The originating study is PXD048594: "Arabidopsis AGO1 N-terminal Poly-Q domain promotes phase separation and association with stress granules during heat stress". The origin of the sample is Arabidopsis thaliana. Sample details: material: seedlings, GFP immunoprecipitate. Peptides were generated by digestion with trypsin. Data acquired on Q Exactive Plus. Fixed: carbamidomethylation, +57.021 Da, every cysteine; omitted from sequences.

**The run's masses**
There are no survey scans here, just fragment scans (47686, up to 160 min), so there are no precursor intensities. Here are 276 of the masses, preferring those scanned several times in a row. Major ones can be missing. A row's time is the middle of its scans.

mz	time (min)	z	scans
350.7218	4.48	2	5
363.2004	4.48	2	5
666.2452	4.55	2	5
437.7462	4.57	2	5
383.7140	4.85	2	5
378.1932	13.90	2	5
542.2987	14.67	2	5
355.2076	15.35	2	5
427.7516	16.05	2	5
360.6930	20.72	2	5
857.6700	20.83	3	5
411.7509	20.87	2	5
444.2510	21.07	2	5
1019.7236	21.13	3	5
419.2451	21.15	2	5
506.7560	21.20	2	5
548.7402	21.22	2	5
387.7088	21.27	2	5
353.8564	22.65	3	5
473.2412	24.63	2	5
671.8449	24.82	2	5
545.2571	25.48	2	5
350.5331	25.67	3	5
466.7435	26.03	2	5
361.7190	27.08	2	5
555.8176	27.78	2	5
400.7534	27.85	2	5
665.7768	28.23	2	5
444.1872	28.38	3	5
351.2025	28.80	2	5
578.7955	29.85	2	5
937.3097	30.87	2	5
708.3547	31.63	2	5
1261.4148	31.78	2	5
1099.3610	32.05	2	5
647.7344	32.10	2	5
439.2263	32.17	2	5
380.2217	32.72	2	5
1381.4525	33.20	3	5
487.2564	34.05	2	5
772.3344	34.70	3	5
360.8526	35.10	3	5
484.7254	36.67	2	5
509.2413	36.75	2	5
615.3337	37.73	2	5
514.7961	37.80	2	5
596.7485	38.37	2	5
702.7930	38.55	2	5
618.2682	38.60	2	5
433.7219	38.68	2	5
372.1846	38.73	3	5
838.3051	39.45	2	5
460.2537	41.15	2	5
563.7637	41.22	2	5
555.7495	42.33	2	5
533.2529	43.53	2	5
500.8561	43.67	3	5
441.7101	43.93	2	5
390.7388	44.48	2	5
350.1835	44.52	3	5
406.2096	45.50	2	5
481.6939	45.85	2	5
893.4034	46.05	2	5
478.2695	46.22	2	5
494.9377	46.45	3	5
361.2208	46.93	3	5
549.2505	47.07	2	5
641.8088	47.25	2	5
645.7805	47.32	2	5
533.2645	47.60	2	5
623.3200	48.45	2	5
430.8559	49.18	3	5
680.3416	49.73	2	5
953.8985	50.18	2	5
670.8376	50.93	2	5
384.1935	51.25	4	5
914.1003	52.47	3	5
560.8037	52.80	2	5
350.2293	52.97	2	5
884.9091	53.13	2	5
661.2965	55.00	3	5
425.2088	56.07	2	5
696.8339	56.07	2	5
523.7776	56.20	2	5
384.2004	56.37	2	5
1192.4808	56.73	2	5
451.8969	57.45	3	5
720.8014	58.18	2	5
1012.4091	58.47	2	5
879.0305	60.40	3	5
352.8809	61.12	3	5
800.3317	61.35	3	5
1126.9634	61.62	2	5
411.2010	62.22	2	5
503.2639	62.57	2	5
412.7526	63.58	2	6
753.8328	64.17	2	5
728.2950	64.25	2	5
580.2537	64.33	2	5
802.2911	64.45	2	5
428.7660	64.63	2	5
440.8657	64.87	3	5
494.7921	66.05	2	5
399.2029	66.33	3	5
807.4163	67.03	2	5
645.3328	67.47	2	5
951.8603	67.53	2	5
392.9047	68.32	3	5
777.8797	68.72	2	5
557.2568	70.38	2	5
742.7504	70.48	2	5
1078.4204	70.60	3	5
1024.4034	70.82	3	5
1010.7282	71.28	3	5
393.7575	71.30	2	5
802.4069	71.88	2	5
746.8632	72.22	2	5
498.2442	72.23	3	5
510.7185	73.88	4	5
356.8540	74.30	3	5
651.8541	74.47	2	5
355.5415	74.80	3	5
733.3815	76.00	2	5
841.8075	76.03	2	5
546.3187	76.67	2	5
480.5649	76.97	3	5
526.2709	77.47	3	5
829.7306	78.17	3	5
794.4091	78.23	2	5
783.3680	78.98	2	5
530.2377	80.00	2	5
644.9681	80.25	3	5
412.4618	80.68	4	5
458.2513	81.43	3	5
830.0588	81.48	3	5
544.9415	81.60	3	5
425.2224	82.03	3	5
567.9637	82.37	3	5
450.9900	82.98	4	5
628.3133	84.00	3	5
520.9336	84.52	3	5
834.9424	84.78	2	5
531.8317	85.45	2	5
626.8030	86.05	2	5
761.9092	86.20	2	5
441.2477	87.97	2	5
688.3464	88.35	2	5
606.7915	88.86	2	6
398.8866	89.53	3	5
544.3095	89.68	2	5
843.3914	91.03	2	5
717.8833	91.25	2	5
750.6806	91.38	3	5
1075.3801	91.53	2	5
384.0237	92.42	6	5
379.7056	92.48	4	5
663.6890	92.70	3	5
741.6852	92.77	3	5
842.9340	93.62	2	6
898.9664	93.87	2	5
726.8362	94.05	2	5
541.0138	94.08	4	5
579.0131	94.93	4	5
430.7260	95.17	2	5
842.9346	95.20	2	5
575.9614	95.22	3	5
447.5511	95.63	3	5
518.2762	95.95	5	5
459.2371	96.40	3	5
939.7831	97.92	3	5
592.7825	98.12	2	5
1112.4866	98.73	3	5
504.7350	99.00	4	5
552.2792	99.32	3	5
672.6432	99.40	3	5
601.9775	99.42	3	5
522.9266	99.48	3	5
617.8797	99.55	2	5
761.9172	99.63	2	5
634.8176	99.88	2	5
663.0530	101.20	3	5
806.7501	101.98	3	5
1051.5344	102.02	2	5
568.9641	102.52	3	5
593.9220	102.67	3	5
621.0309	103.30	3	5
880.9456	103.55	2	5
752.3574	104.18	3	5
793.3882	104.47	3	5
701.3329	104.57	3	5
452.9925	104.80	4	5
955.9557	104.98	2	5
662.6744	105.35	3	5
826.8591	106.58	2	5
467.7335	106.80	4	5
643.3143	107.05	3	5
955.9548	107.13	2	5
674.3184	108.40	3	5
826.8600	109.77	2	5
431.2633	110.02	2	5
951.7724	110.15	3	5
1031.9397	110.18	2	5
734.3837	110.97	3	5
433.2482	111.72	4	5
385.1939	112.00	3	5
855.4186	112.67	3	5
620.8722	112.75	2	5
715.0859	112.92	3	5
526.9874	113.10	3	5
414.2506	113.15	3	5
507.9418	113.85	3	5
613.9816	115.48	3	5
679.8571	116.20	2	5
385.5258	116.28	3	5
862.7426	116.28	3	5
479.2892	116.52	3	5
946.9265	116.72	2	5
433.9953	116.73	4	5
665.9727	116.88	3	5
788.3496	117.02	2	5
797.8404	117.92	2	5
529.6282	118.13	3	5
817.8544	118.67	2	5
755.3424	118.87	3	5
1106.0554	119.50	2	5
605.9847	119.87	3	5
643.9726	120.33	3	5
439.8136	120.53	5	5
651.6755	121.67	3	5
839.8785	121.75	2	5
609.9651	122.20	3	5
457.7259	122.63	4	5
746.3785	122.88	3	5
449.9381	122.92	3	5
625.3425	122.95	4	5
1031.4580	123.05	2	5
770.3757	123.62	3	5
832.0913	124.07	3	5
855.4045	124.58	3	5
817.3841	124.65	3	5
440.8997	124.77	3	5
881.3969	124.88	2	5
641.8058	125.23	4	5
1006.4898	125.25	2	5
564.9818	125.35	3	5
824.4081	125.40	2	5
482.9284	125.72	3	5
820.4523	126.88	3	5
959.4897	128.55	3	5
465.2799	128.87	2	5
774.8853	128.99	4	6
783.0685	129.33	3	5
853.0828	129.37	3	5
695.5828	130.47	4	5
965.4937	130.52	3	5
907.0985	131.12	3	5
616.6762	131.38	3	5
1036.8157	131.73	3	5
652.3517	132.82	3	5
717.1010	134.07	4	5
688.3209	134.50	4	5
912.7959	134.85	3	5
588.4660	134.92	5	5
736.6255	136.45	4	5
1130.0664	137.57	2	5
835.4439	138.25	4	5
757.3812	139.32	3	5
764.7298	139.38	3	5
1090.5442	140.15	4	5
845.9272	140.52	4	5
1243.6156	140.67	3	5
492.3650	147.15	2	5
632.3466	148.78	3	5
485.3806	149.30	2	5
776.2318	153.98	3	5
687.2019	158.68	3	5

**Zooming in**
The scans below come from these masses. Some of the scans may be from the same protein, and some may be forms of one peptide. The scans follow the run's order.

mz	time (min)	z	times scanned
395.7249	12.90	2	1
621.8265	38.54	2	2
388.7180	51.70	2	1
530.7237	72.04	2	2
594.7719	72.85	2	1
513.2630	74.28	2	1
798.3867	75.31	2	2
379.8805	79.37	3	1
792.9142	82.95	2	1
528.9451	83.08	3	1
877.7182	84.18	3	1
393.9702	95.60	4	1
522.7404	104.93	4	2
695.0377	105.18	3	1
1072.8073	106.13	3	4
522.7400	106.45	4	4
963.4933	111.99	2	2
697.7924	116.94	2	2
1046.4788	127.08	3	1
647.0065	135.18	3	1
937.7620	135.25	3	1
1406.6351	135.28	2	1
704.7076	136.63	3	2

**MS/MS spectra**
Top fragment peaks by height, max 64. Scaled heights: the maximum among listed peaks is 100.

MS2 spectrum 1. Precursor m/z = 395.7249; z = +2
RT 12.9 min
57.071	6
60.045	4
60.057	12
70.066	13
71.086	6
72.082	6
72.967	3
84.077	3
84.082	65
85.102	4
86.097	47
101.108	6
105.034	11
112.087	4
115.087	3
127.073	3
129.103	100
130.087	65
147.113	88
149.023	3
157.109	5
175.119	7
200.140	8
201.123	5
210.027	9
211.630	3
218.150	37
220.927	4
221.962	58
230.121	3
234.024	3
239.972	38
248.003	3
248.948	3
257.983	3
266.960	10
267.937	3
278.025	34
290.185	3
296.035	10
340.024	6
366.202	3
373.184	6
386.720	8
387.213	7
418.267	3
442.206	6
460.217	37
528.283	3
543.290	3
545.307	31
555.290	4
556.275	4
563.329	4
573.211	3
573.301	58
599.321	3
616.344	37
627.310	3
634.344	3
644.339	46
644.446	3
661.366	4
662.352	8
Best match: RSESLAK
Probability: 0.99
Alternatives: -
Protein: Small ribosomal subunit protein eS6y (RPS6B, P51430) (or a close relative)
Fragment ions:
ion	m/z
y(1)-H2O	129.10
y(1)	147.11
y(1)-NH3	130.09
imm(K-NH3)	84.08
b(5)	573.30
imm(L/I)	86.10
b(6)	644.34
a(6)	616.34
y(2)	218.15
b(4)	460.22
a(5)	545.31
y(2)-H2O	200.14
precursor-H2O++	386.72
precursor-NH3++	387.21
imm(K)	101.11
b(3)	373.18
b(4)-H2O	442.21
y(2)-NH3	201.12
b(5)-NH3	556.28
imm(S)	60.05
b(5)-H2O	555.29
imm(R-NH3)	112.09
b(6)-NH3	627.31
y(4)	418.27
y(6)	634.34

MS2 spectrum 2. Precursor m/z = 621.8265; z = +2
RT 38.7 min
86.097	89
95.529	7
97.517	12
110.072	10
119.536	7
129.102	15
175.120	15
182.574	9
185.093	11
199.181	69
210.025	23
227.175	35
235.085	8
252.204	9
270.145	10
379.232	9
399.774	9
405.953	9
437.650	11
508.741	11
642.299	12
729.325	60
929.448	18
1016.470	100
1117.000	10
Best match: IISTVSSENHR
Probability: 0.85
Alternatives: -
Protein: Actin-related protein 7 (ARP7, Q8L4Y5)
Fragment ions:
ion	m/z
y(9)	1016.47
imm(L/I)	86.10
a(2)	199.18
y(6)	729.33
b(2)	227.18
y(8)	929.45
y(1)	175.12
y(5)	642.30
y(9)++	508.74
imm(H)	110.07

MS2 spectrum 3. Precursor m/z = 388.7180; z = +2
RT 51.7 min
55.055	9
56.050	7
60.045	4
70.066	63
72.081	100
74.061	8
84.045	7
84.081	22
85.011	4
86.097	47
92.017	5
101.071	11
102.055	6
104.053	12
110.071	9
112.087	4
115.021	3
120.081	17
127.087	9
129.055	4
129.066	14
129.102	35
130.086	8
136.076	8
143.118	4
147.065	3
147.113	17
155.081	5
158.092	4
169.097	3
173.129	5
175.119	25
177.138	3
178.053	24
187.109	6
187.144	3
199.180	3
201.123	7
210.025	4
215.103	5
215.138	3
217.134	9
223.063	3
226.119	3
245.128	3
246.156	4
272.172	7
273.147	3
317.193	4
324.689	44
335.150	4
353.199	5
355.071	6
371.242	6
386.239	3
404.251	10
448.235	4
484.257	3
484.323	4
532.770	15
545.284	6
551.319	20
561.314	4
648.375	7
Best match: AGPFGTVK
Probability: 0.99
Alternatives: -
Protein: Arabinosyltransferase RRA3 (RRA3, Q9LN62) (or a close relative)
Fragment ions:
ion	m/z
imm(V)	72.08
imm(P)	70.07
y(6)++	324.69
y(1)-H2O	129.10
imm(K-NH3)	84.08
y(5)	551.32
imm(F)	120.08
y(1)	147.11
b(2)	129.07
a(2)	101.07
y(4)	404.25
internal-GP-CO	127.09
internal-PF-CO	217.13
y(1)-NH3	130.09
imm(T)	74.06
internal-TV	201.12
y(6)	648.38
y(7)++	353.20
internal-GP	155.08
internal-TV-CO	173.13
internal-PF	245.13
b(3)	226.12
y(4)-H2O	386.24

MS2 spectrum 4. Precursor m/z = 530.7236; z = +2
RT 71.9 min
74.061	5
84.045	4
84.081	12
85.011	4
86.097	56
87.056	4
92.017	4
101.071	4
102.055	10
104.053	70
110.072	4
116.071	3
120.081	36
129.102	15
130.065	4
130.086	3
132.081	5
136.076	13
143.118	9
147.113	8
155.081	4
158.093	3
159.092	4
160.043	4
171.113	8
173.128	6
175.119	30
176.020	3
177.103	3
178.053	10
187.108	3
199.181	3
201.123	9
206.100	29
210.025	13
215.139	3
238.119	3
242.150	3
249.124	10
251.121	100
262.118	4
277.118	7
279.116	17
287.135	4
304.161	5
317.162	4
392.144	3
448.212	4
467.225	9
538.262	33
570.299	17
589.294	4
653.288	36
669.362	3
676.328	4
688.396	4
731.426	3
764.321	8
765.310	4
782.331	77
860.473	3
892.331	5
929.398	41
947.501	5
Best match: MFEDAYER
Probability: 0.99
Alternatives: -
Protein: Small ribosomal subunit protein bS1c (RPS1, Q93VC7)
Fragment ions:
ion	m/z
a(2)	251.12
y(6)	782.33
imm(M)	104.05
y(7)	929.40
imm(F)	120.08
y(5)	653.29
y(4)	538.26
y(1)	175.12
b(2)	279.12
imm(Y)	136.08
imm(E)	102.06
internal-FE-CO	249.12
y(3)	467.23
y(6)-H2O	764.32
internal-FE	277.12
y(2)	304.16
y(2)-NH3	287.14
imm(E-H2O)	84.05
y(6)-NH3	765.31
internal-FED	392.14
y(1)-NH3	158.09

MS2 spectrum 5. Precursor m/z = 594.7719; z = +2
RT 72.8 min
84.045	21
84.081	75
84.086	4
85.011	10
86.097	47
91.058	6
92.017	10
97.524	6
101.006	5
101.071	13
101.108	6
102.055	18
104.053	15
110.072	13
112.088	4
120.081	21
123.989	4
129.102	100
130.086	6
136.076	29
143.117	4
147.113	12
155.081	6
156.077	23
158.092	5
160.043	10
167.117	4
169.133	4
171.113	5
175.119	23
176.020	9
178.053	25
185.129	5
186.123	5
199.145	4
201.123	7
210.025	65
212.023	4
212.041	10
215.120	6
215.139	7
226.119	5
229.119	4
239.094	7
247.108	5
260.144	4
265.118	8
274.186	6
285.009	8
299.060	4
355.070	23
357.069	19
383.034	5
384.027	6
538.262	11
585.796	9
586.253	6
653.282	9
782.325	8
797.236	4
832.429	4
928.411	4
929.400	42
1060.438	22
Against scan 4, the neutral mass is about 128.10 Da heavier. Shared peaks include that scan's y(1), y(4), y(5), y(6) and y(7).
Best match: KMFEDAYER
Probability: 0.99
Alternatives: -
Protein: Small ribosomal subunit protein bS1c (RPS1, Q93VC7)
Fragment ions:
ion	m/z
imm(K-NH3)	84.08
y(7)	929.40
imm(Y)	136.08
y(1)	175.12
y(8)	1060.44
imm(F)	120.08
imm(E-H2O)	84.05
imm(E)	102.06
imm(M)	104.05
y(4)	538.26
y(5)	653.28
y(6)	782.33
precursor-NH3++	586.25
a(1)	101.11
y(1)-NH3	158.09
b(2)	260.14
imm(R-NH3)	112.09

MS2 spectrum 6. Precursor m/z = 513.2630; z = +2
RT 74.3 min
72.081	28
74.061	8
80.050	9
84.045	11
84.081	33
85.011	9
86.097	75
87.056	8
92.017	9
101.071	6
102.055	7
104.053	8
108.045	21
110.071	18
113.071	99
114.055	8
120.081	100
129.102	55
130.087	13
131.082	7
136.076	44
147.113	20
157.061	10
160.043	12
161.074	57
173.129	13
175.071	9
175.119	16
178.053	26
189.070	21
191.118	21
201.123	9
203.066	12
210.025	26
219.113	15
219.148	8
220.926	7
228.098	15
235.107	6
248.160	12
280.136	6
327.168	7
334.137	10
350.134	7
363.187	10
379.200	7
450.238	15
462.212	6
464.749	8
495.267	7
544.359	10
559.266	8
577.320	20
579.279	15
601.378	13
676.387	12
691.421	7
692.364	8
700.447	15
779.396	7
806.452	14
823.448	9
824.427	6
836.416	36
Best match: SDFVTLSEK
Probability: 0.99
Alternatives: -
Protein: Arabinosyltransferase RRA3 (RRA3, Q9LN62)
Fragment ions:
ion	m/z
imm(F)	120.08
imm(L/I)	86.10
y(1)-H2O	129.10
imm(K-NH3)	84.08
imm(V)	72.08
y(1)	147.11
y(5)	577.32
y(1)-NH3	130.09
b(2)	203.07
y(6)	676.39
imm(E-H2O)	84.05
y(3)	363.19
a(2)	175.07
y(7)	823.45
imm(T)	74.06
imm(E)	102.06
b(3)	350.13
Further peaks fit a co-eluting peptide: GMGSLEAMTK [z=2] - b(2) 189.07, y(2) 248.16, y(3) 379.20, y(4) 450.24, y(5) 579.28, y(6) 692.36, y(7) 779.40, y(8) 836.42

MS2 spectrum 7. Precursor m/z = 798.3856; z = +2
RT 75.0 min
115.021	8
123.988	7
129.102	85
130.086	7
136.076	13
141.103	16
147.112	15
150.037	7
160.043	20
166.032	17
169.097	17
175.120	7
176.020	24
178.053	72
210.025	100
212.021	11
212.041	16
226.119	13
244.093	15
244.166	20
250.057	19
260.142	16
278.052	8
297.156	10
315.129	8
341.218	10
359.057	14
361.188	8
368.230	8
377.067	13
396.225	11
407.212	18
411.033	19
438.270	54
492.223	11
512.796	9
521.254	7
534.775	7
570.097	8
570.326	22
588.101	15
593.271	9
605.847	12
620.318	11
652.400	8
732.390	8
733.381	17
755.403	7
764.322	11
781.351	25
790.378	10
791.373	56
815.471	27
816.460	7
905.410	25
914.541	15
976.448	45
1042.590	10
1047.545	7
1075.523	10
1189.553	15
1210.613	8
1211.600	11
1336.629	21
Best match: MKFNVANPTTGCQK
Probability: 0.99
Alternatives: -
Protein: Small ribosomal subunit protein eS6y (RPS6B, P51430) (or a close relative)
Fragment ions:
ion	m/z
y(1)-H2O	129.10
y(7)	791.37
y(9)	976.45
y(8)	905.41
y(12)	1336.63
b(3)	407.21
b(2)	260.14
y(11)	1189.55
y(1)	147.11
y(4)	492.22
b(5)	620.32
y(10)	1075.52
y(5)	593.27
internal-FNV	361.19
b(4)	521.25
y(1)-NH3	130.09

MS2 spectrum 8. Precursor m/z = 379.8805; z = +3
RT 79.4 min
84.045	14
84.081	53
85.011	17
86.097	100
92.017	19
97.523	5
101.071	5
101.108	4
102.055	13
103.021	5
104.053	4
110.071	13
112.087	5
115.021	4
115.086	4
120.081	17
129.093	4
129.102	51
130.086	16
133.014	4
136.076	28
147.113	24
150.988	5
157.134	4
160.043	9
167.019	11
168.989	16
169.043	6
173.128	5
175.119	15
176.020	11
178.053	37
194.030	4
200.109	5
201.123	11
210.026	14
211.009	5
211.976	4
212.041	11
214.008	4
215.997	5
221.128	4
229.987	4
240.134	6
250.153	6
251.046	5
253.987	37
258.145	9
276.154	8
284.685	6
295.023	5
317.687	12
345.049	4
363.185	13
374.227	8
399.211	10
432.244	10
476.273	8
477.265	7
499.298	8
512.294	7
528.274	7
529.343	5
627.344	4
Best match: RKVDYLSEK
Probability: 0.70
Alternatives: RKVDYISEK (confidence 0.25)
I/L variants: identical fragment masses.
Protein: Eukaryotic initiation factor 4A-III homolog (EIF4A3, Q94A52)
Fragment ions, assuming the first:
ion	m/z
imm(L/I)	86.10
imm(K-NH3)	84.08
y(1)-H2O	129.10
imm(Y)	136.08
y(1)	147.11
y(1)-NH3	130.09
imm(E-H2O)	84.05
imm(E)	102.06
y(3)	363.19
y(2)-H2O	258.15
y(4)	476.27
y(2)	276.15
b(4)	499.30
b(4)++	250.15
imm(R-NH3)	112.09
imm(K)	101.11

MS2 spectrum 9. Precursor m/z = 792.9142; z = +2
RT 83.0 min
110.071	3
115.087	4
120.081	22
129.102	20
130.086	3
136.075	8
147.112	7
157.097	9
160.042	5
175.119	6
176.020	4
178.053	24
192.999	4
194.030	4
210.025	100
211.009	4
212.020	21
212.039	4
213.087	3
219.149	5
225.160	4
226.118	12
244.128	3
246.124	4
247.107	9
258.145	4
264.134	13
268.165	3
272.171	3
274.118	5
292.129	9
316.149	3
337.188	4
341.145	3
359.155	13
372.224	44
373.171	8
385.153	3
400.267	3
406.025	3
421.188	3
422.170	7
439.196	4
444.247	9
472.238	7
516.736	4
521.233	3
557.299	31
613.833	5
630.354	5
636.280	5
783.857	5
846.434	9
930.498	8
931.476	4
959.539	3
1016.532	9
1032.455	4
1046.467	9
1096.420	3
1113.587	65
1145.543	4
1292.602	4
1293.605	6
Best match: GVSDLPGLTDTEKPR
Probability: 0.99
Alternatives: -
Protein: Small ribosomal subunit protein eS6y (RPS6B, P51430)
Fragment ions:
ion	m/z
y(10)	1113.59
y(10)++	557.30
a(2)	129.10
b(4)	359.16
b(3)-H2O	226.12
b(2)	157.10
a(5)	444.25
y(7)	846.43
y(9)	1016.53
b(5)	472.24
y(1)	175.12
y(11)++	613.83
y(5)	630.35
internal-LPG	268.17
b(3)	244.13
internal-SDL	316.15
y(2)	272.17
b(4)-H2O	341.15
y(3)	400.27
Further peaks fit a co-eluting peptide: QYFVDEDDTVPQK [z=2] - y(1) 147.11, b(2) 292.13, y(3) 372.22, b(3) 439.20, y(9) 1046.47, y(11) 1292.60

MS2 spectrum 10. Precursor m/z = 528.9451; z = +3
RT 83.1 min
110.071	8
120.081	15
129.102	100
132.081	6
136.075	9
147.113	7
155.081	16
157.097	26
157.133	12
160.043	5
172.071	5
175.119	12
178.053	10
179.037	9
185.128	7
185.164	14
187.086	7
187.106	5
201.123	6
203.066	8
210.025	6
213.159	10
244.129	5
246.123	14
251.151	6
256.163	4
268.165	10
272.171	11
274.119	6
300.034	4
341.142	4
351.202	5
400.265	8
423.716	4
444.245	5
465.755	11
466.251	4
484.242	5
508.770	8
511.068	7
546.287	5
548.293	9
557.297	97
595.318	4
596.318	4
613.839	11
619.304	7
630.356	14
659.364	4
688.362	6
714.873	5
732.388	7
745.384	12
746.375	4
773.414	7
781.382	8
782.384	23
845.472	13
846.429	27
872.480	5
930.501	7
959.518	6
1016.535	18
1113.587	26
Same neutral mass as scan 9, at another charge and at about the same time. The peaks in common include that scan's y(2), y(3), y(5), y(7), y(9), y(10), y(10)++ and y(11)++.
Best match: GVSDLPGLTDTEKPR
Probability: 0.99
Alternatives: -
Protein: Small ribosomal subunit protein eS6y (RPS6B, P51430)
Fragment ions:
ion	m/z
a(2)	129.10
y(10)++	557.30
y(7)	846.43
b(2)	157.10
y(10)	1113.59
y(9)	1016.54
internal-PG	155.08
y(5)	630.36
y(6)	745.38
y(1)	175.12
y(11)++	613.84
y(2)	272.17
internal-LPG	268.17
y(10)-H2O++	548.29
internal-SD	203.07
y(3)	400.27
y(9)++	508.77
y(8)	959.52
y(13)++	714.87
internal-PGLTD	484.24
b(3)	244.13
internal-VS	187.11
b(4)-H2O	341.14
y(7)++	423.72

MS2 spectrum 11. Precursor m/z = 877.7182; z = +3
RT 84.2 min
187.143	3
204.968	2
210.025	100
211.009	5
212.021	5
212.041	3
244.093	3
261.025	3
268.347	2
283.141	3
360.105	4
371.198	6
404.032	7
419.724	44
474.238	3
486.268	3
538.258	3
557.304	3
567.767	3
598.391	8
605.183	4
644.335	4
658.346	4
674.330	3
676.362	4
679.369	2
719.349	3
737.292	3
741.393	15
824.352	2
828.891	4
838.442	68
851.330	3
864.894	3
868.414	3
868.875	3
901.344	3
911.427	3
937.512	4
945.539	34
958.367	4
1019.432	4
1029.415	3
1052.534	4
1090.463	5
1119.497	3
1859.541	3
Best match: MYQGGEAGGPAAGGMDEDVPPSAGGAGPK
Probability: 0.90
Alternatives: -
Protein: Heat shock 70 kDa protein 3 (HSP70-3, O65719)
Fragment ions:
ion	m/z
y(10)	838.44
y(10)++	419.72
y(9)	741.39
y(9)++	371.20
b(12)	1090.46
b(11)	1019.43
y(8)	644.34
internal-DED	360.11
y(11)	937.51
y(12)	1052.53
b(9)	851.33
y(7)	557.30
internal-GGE	244.09
y(6)	486.27
b(7)	737.29
internal-AGGP	283.14

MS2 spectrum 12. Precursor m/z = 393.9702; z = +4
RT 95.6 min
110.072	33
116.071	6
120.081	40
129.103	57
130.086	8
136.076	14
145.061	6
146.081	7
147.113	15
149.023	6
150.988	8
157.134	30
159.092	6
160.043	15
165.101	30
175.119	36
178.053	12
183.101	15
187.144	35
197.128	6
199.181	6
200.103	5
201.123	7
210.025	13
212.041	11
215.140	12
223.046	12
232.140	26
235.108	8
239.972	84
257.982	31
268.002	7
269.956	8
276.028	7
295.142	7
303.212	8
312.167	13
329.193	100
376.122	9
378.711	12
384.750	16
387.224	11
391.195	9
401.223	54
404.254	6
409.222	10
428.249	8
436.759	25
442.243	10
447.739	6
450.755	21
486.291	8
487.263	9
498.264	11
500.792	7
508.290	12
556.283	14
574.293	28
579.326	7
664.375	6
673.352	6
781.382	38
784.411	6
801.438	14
Best match: KLEHGVHVVSGTPGR
Probability: 0.99
Alternatives: -
Protein: Eukaryotic initiation factor 4A-III homolog (EIF4A3, Q94A52)
Fragment ions:
ion	m/z
y(3)	329.19
b(7)++	401.22
y(1)	175.12
imm(H)	110.07
y(3)++	165.10
y(6)	574.29
y(2)	232.14
b(8)++	450.76
b(7)	801.44
y(6)-H2O	556.28
y(3)-NH3	312.17
b(4)	508.29
b(8)-NH3++	442.24
y(5)	487.26
b(6)	664.38
b(7)-NH3	784.41

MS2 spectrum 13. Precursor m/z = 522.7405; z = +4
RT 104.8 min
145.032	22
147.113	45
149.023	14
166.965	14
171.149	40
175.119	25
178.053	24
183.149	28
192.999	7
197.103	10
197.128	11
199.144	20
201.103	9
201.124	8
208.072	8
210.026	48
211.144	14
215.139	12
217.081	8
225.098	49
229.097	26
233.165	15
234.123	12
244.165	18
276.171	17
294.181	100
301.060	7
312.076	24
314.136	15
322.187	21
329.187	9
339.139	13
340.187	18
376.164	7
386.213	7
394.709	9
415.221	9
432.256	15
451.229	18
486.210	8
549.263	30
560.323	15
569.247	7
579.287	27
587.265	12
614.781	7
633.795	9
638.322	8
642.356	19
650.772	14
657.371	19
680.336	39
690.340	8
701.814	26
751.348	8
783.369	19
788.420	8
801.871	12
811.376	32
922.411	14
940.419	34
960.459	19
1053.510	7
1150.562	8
Best match: SHNFTVSSMHGDMPQKER
Probability: 0.99
Alternatives: -
Protein: Eukaryotic initiation factor 4A-III homolog (EIF4A3, Q94A52)
Fragment ions:
ion	m/z
b(2)	225.10
y(9)++	549.26
y(12)++	701.81
y(1)	175.12
y(8)	960.46
y(5)	657.37
y(3)	432.26
y(4)	560.32
b(12)++	650.77
b(3)	339.14
b(5)	587.27
y(14)++	801.87
a(2)	197.10
y(6)++	394.71
y(5)++	329.19
b(4)	486.21
y(13)++	751.35
y(10)++	614.78
b(5)-H2O	569.25

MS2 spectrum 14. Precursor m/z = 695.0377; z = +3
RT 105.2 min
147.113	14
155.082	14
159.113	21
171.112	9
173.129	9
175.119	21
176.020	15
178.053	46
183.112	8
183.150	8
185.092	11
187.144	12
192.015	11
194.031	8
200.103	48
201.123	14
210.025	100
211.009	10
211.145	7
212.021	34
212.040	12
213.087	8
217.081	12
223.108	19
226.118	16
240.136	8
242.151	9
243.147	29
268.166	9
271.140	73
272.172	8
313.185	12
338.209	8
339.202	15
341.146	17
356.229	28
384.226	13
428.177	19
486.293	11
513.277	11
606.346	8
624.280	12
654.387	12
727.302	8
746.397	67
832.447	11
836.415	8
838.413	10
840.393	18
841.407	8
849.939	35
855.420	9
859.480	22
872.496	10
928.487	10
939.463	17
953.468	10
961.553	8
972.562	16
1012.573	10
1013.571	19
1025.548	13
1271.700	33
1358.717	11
Best match: AGAAIPDQSPAMIIPSQMKR isolated at M+1
Probability: 0.90
Alternatives: -
Protein: Actin-related protein 7 (ARP7, Q8L4Y5)
Fragment ions:
ion	m/z
b(4)	271.14
y(6)	746.40
b(3)	200.10
y(15)++	849.94
y(11)	1271.70
a(4)	243.15
a(5)	356.23
y(7)	859.48
y(1)	175.12
internal-PDQS	428.18
internal-PDQ	341.15
y(8)	972.56
b(5)	384.23
internal-GAAI	313.19
y(12)	1358.72

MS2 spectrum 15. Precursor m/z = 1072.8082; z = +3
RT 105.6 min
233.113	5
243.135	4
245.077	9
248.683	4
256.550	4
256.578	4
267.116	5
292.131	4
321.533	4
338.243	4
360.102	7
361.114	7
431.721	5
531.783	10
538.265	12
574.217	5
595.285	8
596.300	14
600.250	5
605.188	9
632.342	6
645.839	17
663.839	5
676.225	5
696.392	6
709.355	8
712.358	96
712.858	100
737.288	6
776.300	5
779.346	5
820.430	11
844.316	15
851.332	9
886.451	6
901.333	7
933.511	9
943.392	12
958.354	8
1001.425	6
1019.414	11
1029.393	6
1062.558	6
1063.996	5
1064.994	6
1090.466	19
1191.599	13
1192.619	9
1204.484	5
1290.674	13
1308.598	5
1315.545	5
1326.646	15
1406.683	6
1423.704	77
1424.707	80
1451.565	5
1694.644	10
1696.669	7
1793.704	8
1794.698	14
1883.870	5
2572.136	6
Against scan 11, this peptide measures about 585.27 Da heavier. The peaks in common include that scan's b(7), b(9), b(11) and b(12). Moved by the same mass, divided by the ion's charge: that scan's y(9) to 1326.65 (y(14) here), y(9)++ to 663.84 (y(14)++ here), y(10) to 1423.70 (y(15) here), y(10)++ to 712.36 (y(15)++ here).
Best match: MYQGGEAGGPAAGGMDEDVPPSAGGAGPKIEEVD
Probability: 0.90
Alternatives: -
Protein: Heat shock 70 kDa protein 3 (HSP70-3, O65719)
Fragment ions:
ion	m/z
y(15)++ isotope	712.86
y(15)++	712.36
y(15) isotope	1424.71
y(15)	1423.70
b(12)	1090.47
y(14)	1326.65
b(19) isotope	1794.70
b(11)	1019.41
b(18)	1694.64
b(9)	851.33
b(19)	1793.70
internal-DED	360.10
internal-PKIEEV	696.39
b(7)	737.29
y(8)	886.45
b(11)-H2O	1001.43
y(15)-NH3	1406.68
y(2)	233.11
y(14)++	663.84
b(14)	1204.48
y(22)++	1064.00
b(8)-H2O	776.30
a(2)	267.12

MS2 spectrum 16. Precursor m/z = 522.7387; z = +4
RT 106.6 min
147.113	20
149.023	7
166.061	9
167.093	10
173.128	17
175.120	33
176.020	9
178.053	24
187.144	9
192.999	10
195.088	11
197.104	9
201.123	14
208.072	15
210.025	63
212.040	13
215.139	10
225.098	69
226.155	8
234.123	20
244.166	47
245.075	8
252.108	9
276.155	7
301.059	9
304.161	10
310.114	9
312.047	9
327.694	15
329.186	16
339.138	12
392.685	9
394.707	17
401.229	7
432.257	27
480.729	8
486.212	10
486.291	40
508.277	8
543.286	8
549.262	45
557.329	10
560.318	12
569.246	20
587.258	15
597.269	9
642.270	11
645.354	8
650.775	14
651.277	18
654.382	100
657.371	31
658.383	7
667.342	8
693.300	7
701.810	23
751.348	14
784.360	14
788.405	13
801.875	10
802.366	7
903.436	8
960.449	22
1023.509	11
The same precursor as scan 13, but 2 min later. The peaks in common include scan 13's y(5), y(5)++, y(6)++, y(8), y(9)++, y(12)++, y(13)++ and y(14)++.
Best match: SHNFTVSSMHGDMPQKER
Probability: 0.99
Alternatives: -
Protein: Eukaryotic initiation factor 4A-III homolog (EIF4A3, Q94A52)
Fragment ions:
ion	m/z
b(2)	225.10
y(9)++	549.26
y(1)	175.12
y(5)	657.37
y(3)	432.26
y(12)++	701.81
y(8)	960.45
b(5)-H2O	569.25
b(12)++ isotope	651.28
internal-TV-CO	173.13
y(6)++	394.71
y(5)++	329.19
b(5)	587.26
internal-TV	201.12
y(13)++	751.35
b(12)++	650.78
y(6)	788.41
b(3)	339.14
y(4)	560.32
internal-HG	195.09
b(12)-NH3++	642.27
b(4)	486.21
internal-HG-CO	167.09
y(2)	304.16
y(14)++	801.88
a(2)	197.10
internal-HGD	310.11
internal-HN	252.11
y(4)-NH3	543.29
y(8)++	480.73
y(7)	903.44
y(12)-NH3++	693.30

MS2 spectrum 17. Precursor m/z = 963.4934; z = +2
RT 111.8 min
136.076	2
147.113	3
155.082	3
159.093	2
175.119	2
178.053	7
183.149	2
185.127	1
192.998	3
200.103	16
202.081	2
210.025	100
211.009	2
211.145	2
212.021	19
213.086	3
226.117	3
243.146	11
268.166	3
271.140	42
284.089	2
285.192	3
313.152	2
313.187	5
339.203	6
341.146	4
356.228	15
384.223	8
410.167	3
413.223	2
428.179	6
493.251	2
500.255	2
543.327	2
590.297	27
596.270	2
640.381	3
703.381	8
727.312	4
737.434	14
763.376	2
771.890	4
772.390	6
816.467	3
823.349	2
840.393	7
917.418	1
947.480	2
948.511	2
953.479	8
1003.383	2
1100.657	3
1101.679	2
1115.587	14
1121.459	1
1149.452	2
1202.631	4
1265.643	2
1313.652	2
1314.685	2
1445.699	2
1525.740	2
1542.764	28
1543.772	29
Best match: AGAAIPDQSPAMIIPSQMK
Probability: 0.99
Alternatives: -
Protein: Actin-related protein 7 (ARP7, Q8L4Y5)
Fragment ions:
ion	m/z
b(4)	271.14
y(14) isotope	1543.77
y(14)	1542.76
y(5)	590.30
b(3)	200.10
a(5)	356.23
y(10)	1115.59
a(4)	243.15
y(6)	703.38
b(5)	384.22
internal-PDQS	428.18
y(14)++ isotope	772.39
internal-GAAI	313.19
y(11)	1202.63
internal-PDQ	341.15
y(14)++	771.89
y(7)	816.47
y(1)	147.11
internal-PAMI	413.22
internal-QSP	313.15
y(14)-NH3	1525.74
y(13)	1445.70
internal-PDQSPA	596.27
y(4)	493.25
y(12)-NH3	1313.65
y(14)-NH3++	763.38

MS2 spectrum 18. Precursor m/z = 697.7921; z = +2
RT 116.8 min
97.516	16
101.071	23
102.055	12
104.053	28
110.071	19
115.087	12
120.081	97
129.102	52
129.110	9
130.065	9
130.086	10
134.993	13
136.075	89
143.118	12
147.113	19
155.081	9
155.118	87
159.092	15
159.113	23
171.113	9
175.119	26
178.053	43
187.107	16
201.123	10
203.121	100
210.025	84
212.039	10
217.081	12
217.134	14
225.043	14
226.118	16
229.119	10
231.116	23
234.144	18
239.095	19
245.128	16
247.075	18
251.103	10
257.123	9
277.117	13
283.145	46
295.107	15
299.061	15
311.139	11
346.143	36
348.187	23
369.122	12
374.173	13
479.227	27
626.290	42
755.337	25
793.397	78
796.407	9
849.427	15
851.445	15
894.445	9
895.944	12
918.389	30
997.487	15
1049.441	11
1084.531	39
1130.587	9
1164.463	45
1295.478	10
Best match: VMDMYEFMNSK
Probability: 0.99
Alternatives: -
Protein: Arabinosyltransferase RRA3 (RRA3, Q9LN62) (or a close relative)
Fragment ions:
ion	m/z
a(2)	203.12
imm(F)	120.08
imm(Y)	136.08
y(1)-H2O	129.10
y(9)	1164.46
y(5)	626.29
b(3)	346.14
y(7)	918.39
imm(M)	104.05
y(4)	479.23
y(6)	755.34
b(2)	231.12
y(3)	348.19
y(1)	147.11
y(2)	234.14
imm(E)	102.06
y(8)	1049.44
y(1)-NH3	130.09

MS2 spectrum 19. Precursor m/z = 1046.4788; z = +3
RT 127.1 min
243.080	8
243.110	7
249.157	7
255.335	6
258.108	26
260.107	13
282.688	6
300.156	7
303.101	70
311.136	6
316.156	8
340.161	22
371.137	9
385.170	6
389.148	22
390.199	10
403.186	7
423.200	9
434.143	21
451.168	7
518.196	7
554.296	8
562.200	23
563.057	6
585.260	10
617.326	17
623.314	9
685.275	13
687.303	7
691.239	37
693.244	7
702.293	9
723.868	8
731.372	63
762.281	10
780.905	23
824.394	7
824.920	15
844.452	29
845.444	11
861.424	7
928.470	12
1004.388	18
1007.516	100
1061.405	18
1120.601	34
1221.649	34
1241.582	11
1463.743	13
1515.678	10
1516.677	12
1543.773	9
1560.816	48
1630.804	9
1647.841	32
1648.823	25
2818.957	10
Best match: (ac)-MEMQEANQGGGSEVSPNQTIYINNLNEK
Probability: 0.99
Alternatives: -
Protein: U1 small nuclear ribonucleoprotein A (U1A, Q39244)
Fragment ions:
ion	m/z
y(8)	1007.52
b(2)	303.10
y(6)	731.37
y(13)	1560.82
b(5)	691.24
y(9)	1120.60
y(10)	1221.65
y(14)	1647.84
y(7)	844.45
internal-QE	258.11
y(13)++	780.91
b(4)	562.20
internal-EMQ	389.15
internal-PNQ	340.16
b(3)	434.14
b(8)	1004.39
b(9)	1061.41
y(5)	617.33
internal-MQ	260.11
y(12)	1463.74
y(3)	390.20
b(6)	762.28
y(13)-NH3	1543.77
y(14)-NH3	1630.80
internal-EMQ-H2O	371.14
internal-PNQTI	554.30
y(12)-NH3++	723.87
internal-NQ	243.11
internal-SEVS	403.19

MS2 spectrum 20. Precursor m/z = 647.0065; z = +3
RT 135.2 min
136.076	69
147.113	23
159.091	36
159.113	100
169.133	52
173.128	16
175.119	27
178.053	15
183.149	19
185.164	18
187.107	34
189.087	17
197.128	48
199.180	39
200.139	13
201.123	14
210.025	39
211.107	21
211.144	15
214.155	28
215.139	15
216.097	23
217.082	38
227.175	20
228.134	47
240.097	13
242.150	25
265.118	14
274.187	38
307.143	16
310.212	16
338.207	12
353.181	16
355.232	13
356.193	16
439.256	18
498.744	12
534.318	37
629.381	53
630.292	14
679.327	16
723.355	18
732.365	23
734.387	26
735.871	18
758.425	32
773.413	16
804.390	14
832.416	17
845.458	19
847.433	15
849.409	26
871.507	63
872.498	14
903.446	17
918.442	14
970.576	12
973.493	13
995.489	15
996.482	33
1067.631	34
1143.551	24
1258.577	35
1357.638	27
Best match: VQQLLVDFFN(deam)GKELCK
Probability: 0.99
Alternatives: -
Protein: Heat shock 70 kDa protein 3 (HSP70-3, O65719)
Fragment ions:
ion	m/z
b(2)	228.13
y(10)	1258.58
y(8)	996.48
y(11)	1357.64
y(7)	849.41
y(6)	734.39
y(9)	1143.55
y(1)	147.11
b(2)-NH3	211.11
y(12)++	735.87
b(3)	356.19
y(11)++	679.33
y(2)	307.14
y(14)-H2O++	847.43
a(2)	200.14
internal-QLL	355.23
y(8)++	498.74

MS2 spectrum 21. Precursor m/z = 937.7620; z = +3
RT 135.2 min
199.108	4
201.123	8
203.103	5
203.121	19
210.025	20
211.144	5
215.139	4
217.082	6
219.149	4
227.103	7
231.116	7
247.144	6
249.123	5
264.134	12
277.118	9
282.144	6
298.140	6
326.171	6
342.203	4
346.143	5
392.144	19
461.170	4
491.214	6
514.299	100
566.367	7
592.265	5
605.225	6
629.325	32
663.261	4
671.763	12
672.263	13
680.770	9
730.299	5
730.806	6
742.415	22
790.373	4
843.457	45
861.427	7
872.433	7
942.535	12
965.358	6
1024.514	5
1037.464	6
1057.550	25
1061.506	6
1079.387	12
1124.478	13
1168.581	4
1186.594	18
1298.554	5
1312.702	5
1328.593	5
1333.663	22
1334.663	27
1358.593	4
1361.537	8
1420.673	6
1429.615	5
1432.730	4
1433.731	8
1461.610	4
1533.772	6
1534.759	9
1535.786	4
Best match: MVDDGSSSADNPTTVFEDVTLDPIER isolated at M+1
Probability: 0.99
Alternatives: -
Protein: Actin-related protein 7 (ARP7, Q8L4Y5)
Fragment ions:
ion	m/z
y(4)	514.30
y(7)	843.46
y(5)	629.33
y(11) isotope	1334.66
y(9)	1057.55
y(11)	1333.66
y(6)	742.42
internal-FED	392.14
a(2)	203.12
y(10)	1186.59
b(11)	1079.39
internal-FE	277.12
y(12) isotope	1433.73
internal-TV	201.12
b(2)	231.12
b(10)	965.36
y(13)	1533.77
internal-VF	247.14
internal-LDP	326.17
b(6)	605.23
internal-VFED	491.21
internal-TT	203.10
internal-FE-CO	249.12
internal-PI	211.14
b(3)	346.14
internal-VF-CO	219.15
b(4)	461.17
internal-TL	215.14
internal-PT	199.11
y(12)	1432.73
y(10)-H2O	1168.58

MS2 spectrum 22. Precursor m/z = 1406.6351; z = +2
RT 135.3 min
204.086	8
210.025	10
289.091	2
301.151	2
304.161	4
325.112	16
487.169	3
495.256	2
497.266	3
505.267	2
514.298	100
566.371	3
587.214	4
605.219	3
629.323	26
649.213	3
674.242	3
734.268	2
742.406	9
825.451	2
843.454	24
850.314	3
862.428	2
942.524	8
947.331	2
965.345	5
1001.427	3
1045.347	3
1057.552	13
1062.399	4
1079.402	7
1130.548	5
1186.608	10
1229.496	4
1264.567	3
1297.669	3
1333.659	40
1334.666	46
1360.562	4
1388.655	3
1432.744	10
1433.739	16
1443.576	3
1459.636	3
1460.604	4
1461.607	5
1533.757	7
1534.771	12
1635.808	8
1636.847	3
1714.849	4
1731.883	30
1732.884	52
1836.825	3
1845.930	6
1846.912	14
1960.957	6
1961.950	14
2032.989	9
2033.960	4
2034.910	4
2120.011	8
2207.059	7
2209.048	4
Best match: MVDDGSSSADN(deam)PTTVFEDVTLDPIER isolated at M+1
Probability: 0.85
Alternatives: MVDDGSSSADNPTTVFEDVTLDPIER isolated at M+2 (confidence 0.05)
The extra dalton could be deamidation or an isotope peak.
Protein: Actin-related protein 7 (ARP7, Q8L4Y5)
Fragment ions, assuming the first:
ion	m/z
y(4)	514.30
y(15) isotope	1732.88
y(11) isotope	1334.67
y(11)	1333.66
y(15)	1731.88
y(5)	629.32
y(7)	843.45
y(12) isotope	1433.74
y(16)	1846.91
y(17)	1961.95
y(9)	1057.55
y(13) isotope	1534.77
y(10)	1186.61
y(12)	1432.74
y(6)	742.41
y(18)	2032.99
y(8)	942.52
y(19)	2120.01
y(20)	2207.06
y(13)	1533.76
b(15)-H2O isotope	1461.61
b(10)	965.35
y(15)-NH3	1714.85
y(2)	304.16
b(6)-H2O	587.21
b(15)-H2O	1460.60
b(7)-H2O	674.24
b(9)	850.31
y(4)-NH3	497.27
b(6)	605.22
b(10)-H2O	947.33
y(7)-H2O	825.45

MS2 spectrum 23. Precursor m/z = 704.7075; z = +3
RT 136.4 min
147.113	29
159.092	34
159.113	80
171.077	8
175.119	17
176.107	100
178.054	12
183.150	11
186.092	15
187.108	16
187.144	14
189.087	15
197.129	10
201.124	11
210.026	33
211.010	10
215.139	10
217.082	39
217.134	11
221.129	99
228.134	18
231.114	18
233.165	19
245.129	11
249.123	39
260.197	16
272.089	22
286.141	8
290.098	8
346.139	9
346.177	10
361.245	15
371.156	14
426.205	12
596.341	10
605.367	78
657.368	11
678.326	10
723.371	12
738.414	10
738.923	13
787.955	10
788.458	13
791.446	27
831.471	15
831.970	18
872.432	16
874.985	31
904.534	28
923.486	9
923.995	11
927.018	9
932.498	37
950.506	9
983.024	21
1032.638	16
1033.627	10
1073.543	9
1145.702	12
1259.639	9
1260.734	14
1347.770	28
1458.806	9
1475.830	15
Best match: FTDSSVQSDIKLWPFTLK
Probability: 0.99
Alternatives: -
Protein: Heat shock 70 kDa protein 3 (HSP70-3, O65719)
Fragment ions:
ion	m/z
a(2)	221.13
internal-SV-CO	159.11
y(5)	605.37
internal-TD	217.08
b(2)	249.12
y(16)++	932.50
imm(W)	159.09
y(15)++	874.99
y(1)	147.11
y(11)	1347.77
y(7)	904.53
y(6)	791.45
internal-DSS-H2O	272.09
y(17)++	983.02
b(2)-H2O	231.11
y(14)++ isotope	831.97
internal-VQ	228.13
y(2)	260.20
internal-SV	187.11
y(12)	1475.83
internal-TD-CO	189.09
y(3)	361.25
y(14)++	831.47
internal-TL-CO	187.14
y(10)	1260.73
y(13)++ isotope	788.46
y(9)	1145.70
y(16)-H2O++ isotope	924.00
internal-PF-CO	217.13
internal-PF	245.13
internal-TL-H2O	197.13
internal-PFT	346.18
internal-TL	215.14
y(12)++	738.41
y(13)++	787.96
b(3)-H2O	346.14
y(12)-NH3	1458.81
y(16)-H2O++	923.49
internal-DSS	290.10

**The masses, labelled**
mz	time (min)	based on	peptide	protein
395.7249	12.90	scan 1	RSESLAK	RPS6B (or a close relative)
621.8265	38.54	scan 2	IISTVSSENHR	ARP7
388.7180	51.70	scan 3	AGPFGTVK	RRA3 (or a close relative)
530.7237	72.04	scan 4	MFEDAYER	RPS1
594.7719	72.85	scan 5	KMFEDAYER	RPS1
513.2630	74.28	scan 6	SDFVTLSEK	RRA3
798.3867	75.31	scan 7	MKFNVANPTTGCQK	RPS6B (or a close relative)
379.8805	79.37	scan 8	RKVDYLSEK (I or L uncertain)	EIF4A3
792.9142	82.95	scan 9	GVSDLPGLTDTEKPR	RPS6B
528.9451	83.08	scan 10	GVSDLPGLTDTEKPR	RPS6B
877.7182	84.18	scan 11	MYQGGEAGGPAAGGMDEDVPPSAGGAGPK	HSP70-3
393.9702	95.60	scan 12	KLEHGVHVVSGTPGR	EIF4A3
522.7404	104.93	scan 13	SHNFTVSSMHGDMPQKER	EIF4A3
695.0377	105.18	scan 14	AGAAIPDQSPAMIIPSQMKR isolated at M+1	ARP7
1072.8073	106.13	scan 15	MYQGGEAGGPAAGGMDEDVPPSAGGAGPKIEEVD	HSP70-3
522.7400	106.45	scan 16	SHNFTVSSMHGDMPQKER	EIF4A3
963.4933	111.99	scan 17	AGAAIPDQSPAMIIPSQMK	ARP7
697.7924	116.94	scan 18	VMDMYEFMNSK	RRA3 (or a close relative)
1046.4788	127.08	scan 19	(ac)-MEMQEANQGGGSEVSPNQTIYINNLNEK	U1A
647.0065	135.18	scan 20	VQQLLVDFFN(deam)GKELCK	HSP70-3
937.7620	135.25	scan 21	MVDDGSSSADNPTTVFEDVTLDPIER isolated at M+1	ARP7
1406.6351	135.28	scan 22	MVDDGSSSADN(deam)PTTVFEDVTLDPIER isolated at M+1	ARP7
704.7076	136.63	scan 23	FTDSSVQSDIKLWPFTLK	HSP70-3

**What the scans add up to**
- Scans 1, 7, 9 and 10: 3 peptides of Small ribosomal subunit protein eS6y (RPS6B, P51430). These scans cover residues 1-14, 119-133 and 228-234 of its 249 residues. 2 of the peptides could also come from a close relative.
- Scans 2, 14, 17, 21 and 22: 4 peptides of Actin-related protein 7 (ARP7, Q8L4Y5). These scans cover residues 15-60 and 264-274 of its 363 residues.
- Scans 3, 6 and 18: 3 peptides of Arabinosyltransferase RRA3 (RRA3, Q9LN62). These scans cover residues 74-82, 120-127 and 362-372 of its 428 residues. 2 of the peptides could also come from a close relative.
- Scans 4 and 5: 2 peptides of Small ribosomal subunit protein bS1c (RPS1, Q93VC7). These scans cover residues 61-69 of its 416 residues.
- Scans 8, 12, 13 and 16: 3 peptides of Eukaryotic initiation factor 4A-III homolog (EIF4A3, Q94A52). These scans cover residues 149-163, 285-293 and 296-313 of its 408 residues.
- Scans 11, 15, 20 and 23: 4 peptides of Heat shock 70 kDa protein 3 (HSP70-3, O65719). These scans cover residues 81-98, 352-367 and 616-649 of its 649 residues.